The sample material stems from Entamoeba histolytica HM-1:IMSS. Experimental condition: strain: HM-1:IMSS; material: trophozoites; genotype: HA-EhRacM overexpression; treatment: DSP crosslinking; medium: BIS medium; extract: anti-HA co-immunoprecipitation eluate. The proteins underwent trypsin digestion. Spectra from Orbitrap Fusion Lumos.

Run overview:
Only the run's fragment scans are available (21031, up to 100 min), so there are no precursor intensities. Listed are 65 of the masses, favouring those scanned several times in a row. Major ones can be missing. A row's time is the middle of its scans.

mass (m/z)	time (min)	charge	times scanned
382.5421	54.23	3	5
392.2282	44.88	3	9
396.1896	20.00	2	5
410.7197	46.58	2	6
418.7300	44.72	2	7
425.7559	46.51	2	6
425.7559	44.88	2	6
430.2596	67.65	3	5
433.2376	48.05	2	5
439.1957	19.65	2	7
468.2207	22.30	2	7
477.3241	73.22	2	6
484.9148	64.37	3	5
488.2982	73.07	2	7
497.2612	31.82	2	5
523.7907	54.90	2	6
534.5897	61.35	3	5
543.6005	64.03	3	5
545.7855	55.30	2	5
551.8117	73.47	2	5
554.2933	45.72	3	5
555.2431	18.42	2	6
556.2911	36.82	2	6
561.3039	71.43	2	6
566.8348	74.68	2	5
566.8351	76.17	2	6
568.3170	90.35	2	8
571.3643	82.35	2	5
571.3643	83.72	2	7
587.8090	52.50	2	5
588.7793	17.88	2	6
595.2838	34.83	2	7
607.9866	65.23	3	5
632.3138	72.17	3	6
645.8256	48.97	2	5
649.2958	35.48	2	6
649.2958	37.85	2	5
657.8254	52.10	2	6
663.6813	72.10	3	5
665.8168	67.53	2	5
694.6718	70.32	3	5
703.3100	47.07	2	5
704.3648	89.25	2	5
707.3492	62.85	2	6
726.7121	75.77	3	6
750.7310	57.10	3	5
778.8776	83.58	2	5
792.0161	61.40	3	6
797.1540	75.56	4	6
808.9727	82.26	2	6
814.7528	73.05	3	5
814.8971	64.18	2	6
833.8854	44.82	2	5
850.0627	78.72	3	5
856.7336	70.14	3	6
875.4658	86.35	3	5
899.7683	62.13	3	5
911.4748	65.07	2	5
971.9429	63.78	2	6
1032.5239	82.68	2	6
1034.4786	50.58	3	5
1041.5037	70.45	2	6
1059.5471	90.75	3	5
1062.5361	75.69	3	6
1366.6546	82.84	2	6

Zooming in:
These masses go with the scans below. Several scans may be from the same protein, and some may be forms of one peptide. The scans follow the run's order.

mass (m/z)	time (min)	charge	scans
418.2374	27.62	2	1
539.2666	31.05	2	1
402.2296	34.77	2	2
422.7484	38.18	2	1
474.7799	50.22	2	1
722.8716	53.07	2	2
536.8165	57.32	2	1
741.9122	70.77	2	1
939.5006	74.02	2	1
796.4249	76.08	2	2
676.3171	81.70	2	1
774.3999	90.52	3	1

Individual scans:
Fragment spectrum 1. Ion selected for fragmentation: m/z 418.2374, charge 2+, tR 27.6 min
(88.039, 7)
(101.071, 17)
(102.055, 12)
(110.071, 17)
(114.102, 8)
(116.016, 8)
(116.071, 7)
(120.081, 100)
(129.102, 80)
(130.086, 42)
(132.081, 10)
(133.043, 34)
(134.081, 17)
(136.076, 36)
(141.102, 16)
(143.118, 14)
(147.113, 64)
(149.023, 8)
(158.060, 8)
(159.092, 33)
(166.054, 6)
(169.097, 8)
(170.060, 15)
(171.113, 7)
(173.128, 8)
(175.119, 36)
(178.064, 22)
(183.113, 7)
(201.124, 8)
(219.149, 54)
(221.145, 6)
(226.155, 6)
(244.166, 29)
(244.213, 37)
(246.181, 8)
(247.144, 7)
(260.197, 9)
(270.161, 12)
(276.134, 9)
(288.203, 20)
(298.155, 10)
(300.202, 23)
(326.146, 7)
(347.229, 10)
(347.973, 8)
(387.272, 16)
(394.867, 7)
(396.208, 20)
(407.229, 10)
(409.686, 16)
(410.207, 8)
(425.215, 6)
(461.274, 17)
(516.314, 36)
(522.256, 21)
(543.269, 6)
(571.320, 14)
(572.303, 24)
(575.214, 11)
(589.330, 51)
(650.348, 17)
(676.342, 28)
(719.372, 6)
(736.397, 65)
What each peak is:
147.113	y1 +K
246.181	y2 +V
347.229	y3 +T
461.274	y4 +N
589.330	y5 +Q
736.397	y6 +F
247.144	b2 +VF
129.102	y1-H2O
130.086	y1-NH3
571.320	y5-H2O
572.303	y5-NH3
719.372	y6-NH3
219.149	a2
101.071	Imm-Q
120.081	Imm-F
Possible peptides:
1) VFQNTVK 99%

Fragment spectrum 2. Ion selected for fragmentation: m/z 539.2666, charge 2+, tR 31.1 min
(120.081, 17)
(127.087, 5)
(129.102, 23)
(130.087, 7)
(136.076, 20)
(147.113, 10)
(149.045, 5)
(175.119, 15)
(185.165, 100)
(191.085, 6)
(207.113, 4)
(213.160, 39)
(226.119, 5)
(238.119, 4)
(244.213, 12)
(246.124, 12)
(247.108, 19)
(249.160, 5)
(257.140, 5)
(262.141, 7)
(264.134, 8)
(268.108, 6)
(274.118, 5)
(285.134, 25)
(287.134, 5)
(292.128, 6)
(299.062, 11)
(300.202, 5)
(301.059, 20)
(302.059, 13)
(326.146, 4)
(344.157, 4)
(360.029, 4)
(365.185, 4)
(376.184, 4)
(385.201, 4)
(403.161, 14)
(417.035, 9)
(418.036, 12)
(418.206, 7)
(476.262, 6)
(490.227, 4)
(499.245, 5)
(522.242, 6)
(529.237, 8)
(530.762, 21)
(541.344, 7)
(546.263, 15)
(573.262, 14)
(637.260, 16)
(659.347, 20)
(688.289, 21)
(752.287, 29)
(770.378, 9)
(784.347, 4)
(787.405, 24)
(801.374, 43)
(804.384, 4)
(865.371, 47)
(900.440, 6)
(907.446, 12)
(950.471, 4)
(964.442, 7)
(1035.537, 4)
What each peak is:
147.113	y1 +K
262.141	y2 +D
376.184	y3 +N
490.227	y4 +N
637.260	y5 +M(+15.99)
752.287	y6 +D
865.371	y7 +I
964.442	y8 +V
213.160	b2 +IV
129.102	y1-H2O
130.087	y1-NH3
573.262	y5-CH4SO
688.289	y6-CH4SO
801.374	y7-CH4SO
900.440	y8-CH4SO
185.165	a2
Possible peptides:
1) IVIDM(+15.99)NNDK 99%

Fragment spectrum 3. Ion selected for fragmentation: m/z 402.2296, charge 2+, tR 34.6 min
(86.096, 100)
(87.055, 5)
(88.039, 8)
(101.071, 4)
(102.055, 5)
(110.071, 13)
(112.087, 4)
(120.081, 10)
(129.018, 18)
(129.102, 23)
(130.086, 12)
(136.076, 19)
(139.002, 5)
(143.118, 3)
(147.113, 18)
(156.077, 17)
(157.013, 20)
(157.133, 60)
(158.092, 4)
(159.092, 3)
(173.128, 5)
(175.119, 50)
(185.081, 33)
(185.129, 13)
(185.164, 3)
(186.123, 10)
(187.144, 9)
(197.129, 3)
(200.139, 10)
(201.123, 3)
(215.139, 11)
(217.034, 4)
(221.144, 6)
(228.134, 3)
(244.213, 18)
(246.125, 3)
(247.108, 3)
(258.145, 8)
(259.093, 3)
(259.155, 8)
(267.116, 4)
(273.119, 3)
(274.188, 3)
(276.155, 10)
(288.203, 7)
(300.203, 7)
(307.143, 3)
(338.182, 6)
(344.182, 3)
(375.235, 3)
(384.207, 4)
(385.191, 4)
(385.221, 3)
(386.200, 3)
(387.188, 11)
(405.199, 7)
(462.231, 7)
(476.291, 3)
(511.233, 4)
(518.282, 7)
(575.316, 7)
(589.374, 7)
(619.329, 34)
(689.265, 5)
What each peak is:
147.113	y1 +K
276.155	y2 +E
405.199	y3 +E
518.282	y4 +L
619.329	y5 +T
185.129	b2 +AI
129.102	y1-H2O
130.086	y1-NH3
258.145	y2-H2O
387.188	y3-H2O
157.133	a2
344.182	int TLE
86.096	Imm-L/I
102.055	Imm-E
Possible peptides:
1) AITLEEK 99%

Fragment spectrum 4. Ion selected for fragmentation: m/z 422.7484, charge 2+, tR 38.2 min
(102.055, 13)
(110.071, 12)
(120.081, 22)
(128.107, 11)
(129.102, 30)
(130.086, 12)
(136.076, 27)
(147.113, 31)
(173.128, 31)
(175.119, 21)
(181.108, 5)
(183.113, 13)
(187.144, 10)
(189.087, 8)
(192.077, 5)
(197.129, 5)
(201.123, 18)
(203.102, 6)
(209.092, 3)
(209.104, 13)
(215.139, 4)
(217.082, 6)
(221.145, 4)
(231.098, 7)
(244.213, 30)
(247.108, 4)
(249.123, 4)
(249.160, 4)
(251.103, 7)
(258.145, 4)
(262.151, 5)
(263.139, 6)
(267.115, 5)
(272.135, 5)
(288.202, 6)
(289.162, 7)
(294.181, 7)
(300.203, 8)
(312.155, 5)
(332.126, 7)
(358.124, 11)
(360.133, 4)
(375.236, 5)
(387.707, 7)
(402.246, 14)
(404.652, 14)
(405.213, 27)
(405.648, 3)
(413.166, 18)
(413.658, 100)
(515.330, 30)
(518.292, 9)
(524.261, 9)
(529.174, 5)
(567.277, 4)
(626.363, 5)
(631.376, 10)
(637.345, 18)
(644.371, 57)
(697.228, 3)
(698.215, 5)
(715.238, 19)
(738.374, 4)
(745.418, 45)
What each peak is:
175.119	y1 +R
289.162	y2 +N
402.246	y3 +L
515.330	y4 +L
644.371	y5 +E
745.418	y6 +T
201.123	b2 +VT
272.135	y2-NH3
626.363	y5-H2O
183.113	b2-H2O
312.155	b3-H2O
173.128	a2
102.055	Imm-E
Possible peptides:
1) VTELLNR 99%

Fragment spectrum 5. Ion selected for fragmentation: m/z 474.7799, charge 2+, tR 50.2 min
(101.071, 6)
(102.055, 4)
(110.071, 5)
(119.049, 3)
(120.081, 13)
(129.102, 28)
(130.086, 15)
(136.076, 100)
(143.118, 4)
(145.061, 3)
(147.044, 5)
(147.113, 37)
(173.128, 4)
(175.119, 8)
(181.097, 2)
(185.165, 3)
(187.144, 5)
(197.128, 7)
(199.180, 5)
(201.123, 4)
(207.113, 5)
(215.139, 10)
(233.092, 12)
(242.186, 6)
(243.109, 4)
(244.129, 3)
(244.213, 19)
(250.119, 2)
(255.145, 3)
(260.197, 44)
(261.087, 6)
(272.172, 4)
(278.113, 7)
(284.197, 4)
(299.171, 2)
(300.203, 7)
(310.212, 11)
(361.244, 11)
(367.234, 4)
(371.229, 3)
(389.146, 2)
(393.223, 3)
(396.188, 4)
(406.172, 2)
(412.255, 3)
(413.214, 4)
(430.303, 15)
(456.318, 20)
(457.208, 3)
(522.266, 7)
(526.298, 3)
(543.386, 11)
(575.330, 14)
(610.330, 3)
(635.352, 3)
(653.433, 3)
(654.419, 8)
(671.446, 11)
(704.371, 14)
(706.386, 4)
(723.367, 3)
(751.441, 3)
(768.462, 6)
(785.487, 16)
What each peak is:
147.113	y1 +K
260.197	y2 +I
430.303	y4 +GI
543.386	y5 +L
671.446	y6 +Q
785.487	y7 +N
278.113	b2 +YN
406.172	b3 +Q
129.102	y1-H2O
130.086	y1-NH3
242.186	y2-H2O
654.419	y6-NH3
768.462	y7-NH3
261.087	b2-NH3
389.146	b3-NH3
250.119	a2
243.109	int NQ
284.197	int LGI
299.171	int QLG
412.255	int QLGI
413.214	int NQLG
101.071	Imm-Q
136.076	Imm-Y
Possible peptides:
1) YNQLGIIK 99%

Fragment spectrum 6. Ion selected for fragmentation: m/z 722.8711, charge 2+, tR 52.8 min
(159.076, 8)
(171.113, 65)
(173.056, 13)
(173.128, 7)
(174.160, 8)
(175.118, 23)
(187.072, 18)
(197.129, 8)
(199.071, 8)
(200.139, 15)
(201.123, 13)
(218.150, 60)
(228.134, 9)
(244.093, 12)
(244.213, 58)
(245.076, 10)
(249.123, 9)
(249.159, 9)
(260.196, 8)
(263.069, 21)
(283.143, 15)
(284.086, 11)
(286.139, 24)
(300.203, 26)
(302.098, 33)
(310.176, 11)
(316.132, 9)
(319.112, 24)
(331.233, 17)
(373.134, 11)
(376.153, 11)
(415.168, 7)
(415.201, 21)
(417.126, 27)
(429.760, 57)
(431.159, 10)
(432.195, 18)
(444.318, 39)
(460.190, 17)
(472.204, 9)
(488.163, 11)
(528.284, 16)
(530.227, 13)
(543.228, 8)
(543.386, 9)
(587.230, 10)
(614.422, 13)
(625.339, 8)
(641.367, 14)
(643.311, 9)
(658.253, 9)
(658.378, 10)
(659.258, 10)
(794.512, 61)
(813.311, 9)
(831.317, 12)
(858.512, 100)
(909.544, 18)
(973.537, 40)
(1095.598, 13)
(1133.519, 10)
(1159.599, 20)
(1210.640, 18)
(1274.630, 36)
What each peak is:
218.150	y2 +AK
331.233	y3 +I
444.318	y4 +L
543.386	y5 +V
614.422	y6 +A
858.512	y8 +PM(+15.99)
429.760	y8++
973.537	y9 +D
1159.599	y11 +GE
1274.630	y12 +D
171.113	b2 +VA
286.139	b3 +D
472.204	b5 +GE
587.230	b6 +D
831.317	b8 +PM(+15.99)
200.139	y2-H2O
201.123	y2-NH3
794.512	y8-CH4SO
909.544	y9-CH4SO
1095.598	y11-CH4SO
813.311	b8-H2O
159.076	int AD-CO
173.056	int DG
187.072	int AD
244.093	int ADG
245.076	int ED
284.086	int DGE-H2O
302.098	int DGE
316.132	int PM(+15.99)A
373.134	int ADGE
415.201	int PM(+15.99)AV
417.126	int DGED
431.159	int DPM(+15.99)A
528.284	int PM(+15.99)AVL
641.367	int PM(+15.99)AVLI
Possible peptides:
1) VADGEDPM(+15.99)AVLIAK 99%

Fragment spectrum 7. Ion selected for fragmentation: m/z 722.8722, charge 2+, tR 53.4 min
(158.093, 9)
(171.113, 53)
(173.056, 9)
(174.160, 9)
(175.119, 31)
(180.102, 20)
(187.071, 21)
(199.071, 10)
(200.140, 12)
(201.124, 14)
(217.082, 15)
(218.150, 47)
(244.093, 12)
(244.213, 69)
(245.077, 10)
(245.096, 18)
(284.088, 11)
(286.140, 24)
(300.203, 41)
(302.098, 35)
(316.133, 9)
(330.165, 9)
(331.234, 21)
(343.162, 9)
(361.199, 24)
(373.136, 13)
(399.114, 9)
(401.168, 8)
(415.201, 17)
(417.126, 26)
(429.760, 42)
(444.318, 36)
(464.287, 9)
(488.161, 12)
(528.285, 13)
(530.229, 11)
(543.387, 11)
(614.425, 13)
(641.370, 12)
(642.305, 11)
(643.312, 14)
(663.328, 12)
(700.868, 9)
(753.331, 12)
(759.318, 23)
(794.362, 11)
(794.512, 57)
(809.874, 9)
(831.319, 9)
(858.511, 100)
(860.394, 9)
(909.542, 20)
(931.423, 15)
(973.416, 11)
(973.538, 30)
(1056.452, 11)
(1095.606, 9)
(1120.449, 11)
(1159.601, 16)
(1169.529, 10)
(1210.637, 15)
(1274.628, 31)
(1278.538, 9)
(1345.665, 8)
The same precursor as scan 6. The peaks in common include that scan's y4, y5, y6, y8, y8++, y9, y11 and y12.
What each peak is:
218.150	y2 +AK
331.234	y3 +I
444.318	y4 +L
543.387	y5 +V
614.425	y6 +A
858.511	y8 +PM(+15.99)
429.760	y8++
973.538	y9 +D
1159.601	y11 +GE
1274.628	y12 +D
1345.665	y13 +A
171.113	b2 +VA
286.140	b3 +D
343.162	b4 +G
831.319	b8
200.140	y2-H2O
201.124	y2-NH3
794.512	y8-CH4SO
909.542	y9-CH4SO
1095.606	y11-CH4SO
1210.637	y12-CH4SO
244.093	int ADG
284.088	int DGE-H2O
302.098	int DGE
316.133	int PM(+15.99)A
373.136	int ADGE
415.201	int PM(+15.99)AV
417.126	int DGED
528.285	int PM(+15.99)AVL
641.370	int PM(+15.99)AVLI
Possible peptides:
1) VADGEDPM(+15.99)AVLIAK 99%

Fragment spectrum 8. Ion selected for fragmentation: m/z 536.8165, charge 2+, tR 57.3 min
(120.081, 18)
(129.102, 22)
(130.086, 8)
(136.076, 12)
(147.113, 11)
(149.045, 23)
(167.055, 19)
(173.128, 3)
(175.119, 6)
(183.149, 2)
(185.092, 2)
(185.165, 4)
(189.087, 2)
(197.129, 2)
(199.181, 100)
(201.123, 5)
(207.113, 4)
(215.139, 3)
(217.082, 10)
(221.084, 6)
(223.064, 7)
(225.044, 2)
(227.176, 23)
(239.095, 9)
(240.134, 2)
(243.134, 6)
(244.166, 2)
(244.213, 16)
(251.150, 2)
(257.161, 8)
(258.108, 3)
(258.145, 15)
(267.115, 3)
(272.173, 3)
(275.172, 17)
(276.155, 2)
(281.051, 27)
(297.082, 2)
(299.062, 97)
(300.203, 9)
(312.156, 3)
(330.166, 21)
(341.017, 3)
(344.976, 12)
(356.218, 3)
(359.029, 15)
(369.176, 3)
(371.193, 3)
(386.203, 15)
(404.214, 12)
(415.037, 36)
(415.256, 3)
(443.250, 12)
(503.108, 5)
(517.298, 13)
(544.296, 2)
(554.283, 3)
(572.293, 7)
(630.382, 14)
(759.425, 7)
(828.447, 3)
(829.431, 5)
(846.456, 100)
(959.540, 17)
What each peak is:
147.113	y1 +K
275.172	y2 +Q
404.214	y3 +E
517.298	y4 +L
630.382	y5 +L
759.425	y6 +E
846.456	y7 +S
959.540	y8 +I
227.176	b2 +II
443.250	b4 +SE
129.102	y1-H2O
130.086	y1-NH3
257.161	y2-H2O
258.145	y2-NH3
386.203	y3-H2O
828.447	y7-H2O
829.431	y7-NH3
199.181	a2
415.256	a4
173.128	int IS-CO
189.087	int SE-CO
201.123	int IS
215.139	int EL-CO
217.082	int SE
243.134	int EL
258.108	int EQ
312.156	int ISE-H2O
330.166	int ISE
356.218	int ELL
371.193	int LEQ
Possible peptides:
1) IISELLEQK 99%

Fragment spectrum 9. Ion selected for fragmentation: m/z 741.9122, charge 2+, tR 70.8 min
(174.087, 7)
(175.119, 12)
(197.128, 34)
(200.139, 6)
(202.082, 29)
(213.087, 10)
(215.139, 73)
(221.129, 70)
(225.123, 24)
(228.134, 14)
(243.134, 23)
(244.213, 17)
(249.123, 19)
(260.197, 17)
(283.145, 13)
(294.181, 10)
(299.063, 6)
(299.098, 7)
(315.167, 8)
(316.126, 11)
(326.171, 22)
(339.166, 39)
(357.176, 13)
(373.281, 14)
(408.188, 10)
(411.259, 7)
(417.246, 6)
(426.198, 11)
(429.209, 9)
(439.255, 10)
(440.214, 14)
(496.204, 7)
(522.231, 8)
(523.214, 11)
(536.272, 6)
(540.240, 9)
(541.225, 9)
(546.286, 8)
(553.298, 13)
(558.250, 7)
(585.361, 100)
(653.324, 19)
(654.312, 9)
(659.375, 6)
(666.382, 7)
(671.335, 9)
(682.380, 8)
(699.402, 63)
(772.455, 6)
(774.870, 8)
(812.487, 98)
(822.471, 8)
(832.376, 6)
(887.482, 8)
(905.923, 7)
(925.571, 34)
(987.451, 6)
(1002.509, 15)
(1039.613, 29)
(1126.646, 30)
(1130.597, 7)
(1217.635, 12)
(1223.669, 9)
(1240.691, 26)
What each peak is:
260.197	y2 +LK
373.281	y3 +L
585.361	y5 +PD
699.402	y6 +N
812.487	y7 +L
925.571	y8 +I
1039.613	y9 +N
1126.646	y10 +S
1240.691	y11 +N
243.134	b2 +EL
357.176	b3 +N
558.250	b5 +SN
671.335	b6 +I
682.380	y6-NH3
1223.669	y11-NH3
225.123	b2-H2O
339.166	b3-H2O
426.198	b4-H2O
540.240	b5-H2O
541.225	b5-NH3
653.324	b6-H2O
654.312	b6-NH3
215.139	a2
174.087	int NS-CO
200.139	int LN-CO
202.082	int NS
213.087	int PD
228.134	int LN
315.167	int LNS
316.126	int NSN
326.171	int PDL
429.209	int LNSN
439.255	int PDLL
440.214	int LNPD
Possible peptides:
1) ELNSNILNPDLLK 99%
Probable second peptide in the scan: TFYFDSDESKDDLIELER (3+), giving y1 175.119, b2 249.123, y3 417.246, y4 546.286, y5 659.375, y6 772.455, y7 887.482, y8 1002.509, y9 1130.597, y10 1217.635

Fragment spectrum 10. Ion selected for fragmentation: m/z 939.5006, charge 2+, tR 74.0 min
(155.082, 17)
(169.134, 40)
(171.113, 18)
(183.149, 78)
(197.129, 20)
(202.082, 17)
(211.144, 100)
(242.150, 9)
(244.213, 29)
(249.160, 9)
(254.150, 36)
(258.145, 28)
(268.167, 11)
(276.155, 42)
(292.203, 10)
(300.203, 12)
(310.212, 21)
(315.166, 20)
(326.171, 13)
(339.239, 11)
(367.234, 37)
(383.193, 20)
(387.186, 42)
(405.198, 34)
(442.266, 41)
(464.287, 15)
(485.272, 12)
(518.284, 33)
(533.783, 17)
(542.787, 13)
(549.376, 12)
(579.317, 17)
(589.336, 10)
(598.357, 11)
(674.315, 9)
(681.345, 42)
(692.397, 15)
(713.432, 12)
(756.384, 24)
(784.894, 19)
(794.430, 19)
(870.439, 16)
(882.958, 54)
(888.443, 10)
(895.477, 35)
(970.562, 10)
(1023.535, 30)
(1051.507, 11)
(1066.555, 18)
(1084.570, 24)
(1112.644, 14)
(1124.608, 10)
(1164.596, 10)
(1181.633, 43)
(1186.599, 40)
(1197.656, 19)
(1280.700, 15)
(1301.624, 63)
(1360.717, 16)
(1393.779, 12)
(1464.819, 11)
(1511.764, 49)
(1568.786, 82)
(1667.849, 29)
What each peak is:
276.155	y2 +EK
405.198	y3 +E
518.284	y4 +I
681.345	y5 +Y
794.430	y6 +L
895.477	y7 +T
1023.535	y8 +Q
1186.599	y9 +Y
1301.624	y10 +D
1511.764	y12 +PI
756.384	y12++
1568.786	y13 +G
784.894	y13++
1667.849	y14 +V
882.958	y15++ +P
211.144	b2 +LP
310.212	b3 +V
367.234	b4 +G
464.287	b5 +P
692.397	b7 +ID
1084.570	b10 +YQT
1197.656	b11 +L
1360.717	b12 +Y
258.145	y2-H2O
387.186	y3-H2O
292.203	b3-H2O
1066.555	b10-H2O
183.149	a2
339.239	a4
155.082	int GP
169.134	int PV-CO
197.129	int PV
254.150	int PVG
268.167	int GPI
326.171	int PID
383.193	int GPID
579.317	int PVGPID
Possible peptides:
1) LPVGPIDYQTLYIEEK 99%

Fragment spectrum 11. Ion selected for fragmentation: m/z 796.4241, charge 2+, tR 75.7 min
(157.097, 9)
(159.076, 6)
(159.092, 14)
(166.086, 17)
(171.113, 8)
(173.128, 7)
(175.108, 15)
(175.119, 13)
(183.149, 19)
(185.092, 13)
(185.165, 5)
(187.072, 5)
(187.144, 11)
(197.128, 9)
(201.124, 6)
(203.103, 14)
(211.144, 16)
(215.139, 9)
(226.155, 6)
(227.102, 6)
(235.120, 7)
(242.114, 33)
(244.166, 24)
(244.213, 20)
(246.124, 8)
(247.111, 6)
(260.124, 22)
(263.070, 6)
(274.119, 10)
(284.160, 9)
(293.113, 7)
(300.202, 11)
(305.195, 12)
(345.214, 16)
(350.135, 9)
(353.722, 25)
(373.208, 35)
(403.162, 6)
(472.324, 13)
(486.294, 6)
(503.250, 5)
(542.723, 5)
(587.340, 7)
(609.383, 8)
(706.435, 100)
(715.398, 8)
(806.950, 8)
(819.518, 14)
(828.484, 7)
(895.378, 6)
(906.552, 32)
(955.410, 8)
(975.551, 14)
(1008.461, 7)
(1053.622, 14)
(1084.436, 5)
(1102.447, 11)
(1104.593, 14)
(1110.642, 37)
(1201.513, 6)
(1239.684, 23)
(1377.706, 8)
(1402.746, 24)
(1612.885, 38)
What each peak is:
373.208	y3 +PEK
486.294	y4 +L
587.340	y5 +T
715.398	y6 +Q
828.484	y7 +I
975.551	y8 +F
1104.593	y9 +E
1377.706	y11 +SW
215.139	b2 +LT
197.128	b2-H2O
284.160	b3-H2O
187.144	a2
159.092	Imm-W
Possible peptides:
1) LTSWEFIQTLPEK 99%
Probable second peptide in the scan: TTGIVM(+15.99)DSGDGVSHTVPIYEGFSLPHAILR (4+), giving y1 175.119, b2 203.103, b3 260.124, y4 472.324, y5 609.383, y6 706.435, y7 819.518, y8 906.552, y9 1053.622, y10 1110.642, y11 1239.684, y12 1402.746, y14 1612.885

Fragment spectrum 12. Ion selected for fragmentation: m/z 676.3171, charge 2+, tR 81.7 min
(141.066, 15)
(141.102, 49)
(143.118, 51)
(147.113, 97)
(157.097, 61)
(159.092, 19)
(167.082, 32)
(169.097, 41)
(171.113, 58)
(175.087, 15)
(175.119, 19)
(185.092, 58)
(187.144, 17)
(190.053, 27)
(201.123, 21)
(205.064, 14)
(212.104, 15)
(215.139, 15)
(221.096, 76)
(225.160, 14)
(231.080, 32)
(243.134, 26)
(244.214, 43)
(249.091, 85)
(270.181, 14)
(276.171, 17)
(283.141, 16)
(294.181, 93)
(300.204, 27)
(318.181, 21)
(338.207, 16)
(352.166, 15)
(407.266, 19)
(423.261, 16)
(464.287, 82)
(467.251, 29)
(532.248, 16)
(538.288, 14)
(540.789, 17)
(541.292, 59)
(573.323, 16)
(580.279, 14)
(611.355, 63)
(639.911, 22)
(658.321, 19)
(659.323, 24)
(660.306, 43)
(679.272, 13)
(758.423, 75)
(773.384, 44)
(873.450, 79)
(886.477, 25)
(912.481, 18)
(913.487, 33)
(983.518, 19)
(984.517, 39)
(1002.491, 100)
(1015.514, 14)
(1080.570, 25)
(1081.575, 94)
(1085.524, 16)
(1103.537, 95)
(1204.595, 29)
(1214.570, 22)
What each peak is:
147.113	y1 +K
294.181	y2 +F
407.266	y3 +L
464.287	y4 +G
611.355	y5 +F
758.423	y6 +F
873.450	y7 +D
1002.491	y8 +E
1103.537	y9 +T
1204.595	y10 +T
249.091	b2 +M(+15.99)T
276.171	y2-H2O
1085.524	y9-H2O
185.092	b2-CH4SO
231.080	b2-H2O
221.096	a2
318.181	int FGL
352.166	int FFG
Possible peptides:
1) M(+15.99)TTEDFFGLFK 99%
Probable second peptide in the scan: GLVPANFIDYIK (2+), giving b2 171.113, b3 270.181, y3 423.261, y4 538.288, y7 912.481, y8 983.518, y9 1080.570

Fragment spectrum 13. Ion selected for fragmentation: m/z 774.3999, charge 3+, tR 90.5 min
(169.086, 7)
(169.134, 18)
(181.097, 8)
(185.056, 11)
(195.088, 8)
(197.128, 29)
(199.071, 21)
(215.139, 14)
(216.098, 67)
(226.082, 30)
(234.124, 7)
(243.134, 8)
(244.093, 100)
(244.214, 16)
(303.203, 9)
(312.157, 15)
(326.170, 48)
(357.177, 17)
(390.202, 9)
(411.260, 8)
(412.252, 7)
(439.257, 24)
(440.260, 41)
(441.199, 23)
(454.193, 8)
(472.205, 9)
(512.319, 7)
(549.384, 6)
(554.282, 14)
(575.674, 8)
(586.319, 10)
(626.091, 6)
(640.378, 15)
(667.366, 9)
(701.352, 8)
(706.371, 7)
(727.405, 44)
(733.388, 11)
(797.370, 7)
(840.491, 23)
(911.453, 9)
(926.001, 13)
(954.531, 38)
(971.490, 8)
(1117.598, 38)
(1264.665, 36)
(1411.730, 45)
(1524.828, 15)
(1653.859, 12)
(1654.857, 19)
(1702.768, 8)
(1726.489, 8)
What each peak is:
303.203	y3 +GVK
440.260	y4 +H
640.378	y6 +SI
727.405	y7 +S
840.491	y8 +I
954.531	y9 +N
1117.598	y10 +Y
1264.665	y11 +F
1411.730	y12 +F
706.371	y12++
1524.828	y13 +L
1653.859	y14 +E
244.093	b2 +NE
357.177	b3 +I
472.205	b4 +D
797.370	b7 +PVE
226.082	b2-H2O
454.193	b4-H2O
216.098	a2
169.134	int PV-CO
195.088	int HG
197.128	int PV
215.139	int EI-CO
243.134	int EI
312.157	int DPV
326.170	int IDP
390.202	int ELF
439.257	int PVEL
441.199	int DPVE
586.319	int PVELF
733.388	int PVELFF
1654.857	y14 M+1
Possible peptides:
1) NEIDPVELFFYNISSIHGVK 99%

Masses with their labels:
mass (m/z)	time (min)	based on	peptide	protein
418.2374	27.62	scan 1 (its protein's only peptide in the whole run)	VFQNTVK	Transporter, major facilitator family (B1N318) (rests on one peptide)
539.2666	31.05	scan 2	IVIDM(+15.99)NNDK	Diaphanous protein, homolog 2, putative (C4LVH1)
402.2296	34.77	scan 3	AITLEEK	Diaphanous protein, homolog 2, putative (C4LVH1)
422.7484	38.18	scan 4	VTELLNR	Diaphanous protein, homolog 2, putative (C4LVH1)
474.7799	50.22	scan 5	YNQLGIIK	Diaphanous protein, homolog 2, putative (C4LVH1)
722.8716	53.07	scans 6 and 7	VADGEDPM(+15.99)AVLIAK	Diaphanous protein, homolog 2, putative (C4LVH1)
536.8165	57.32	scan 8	IISELLEQK	Diaphanous protein, homolog 2, putative (C4LVH1)
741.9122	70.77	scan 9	ELNSNILNPDLLK	Diaphanous protein, homolog 2, putative (C4LVH1)
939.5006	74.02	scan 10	LPVGPIDYQTLYIEEK	Diaphanous protein, homolog 2, putative (C4LVH1)
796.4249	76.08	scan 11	LTSWEFIQTLPEK	Diaphanous protein, homolog 2, putative (C4LVH1)
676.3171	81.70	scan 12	M(+15.99)TTEDFFGLFK	Diaphanous protein, homolog 2, putative (C4LVH1)
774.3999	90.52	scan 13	NEIDPVELFFYNISSIHGVK	Diaphanous protein, homolog 2, putative (C4LVH1)

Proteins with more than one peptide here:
- Scans 2, 3, 4, 5, 6, 7, 8, 9, 10, 11, 12 and 13: 11 peptides of Diaphanous protein, homolog 2, putative (EHI_197550, C4LVH1). These scans cover residues 93-101, 303-318, 583-591, 649-656, 671-683, 704-723, 726-738, 883-896, 914-924 and 959-972 of its 986 residues.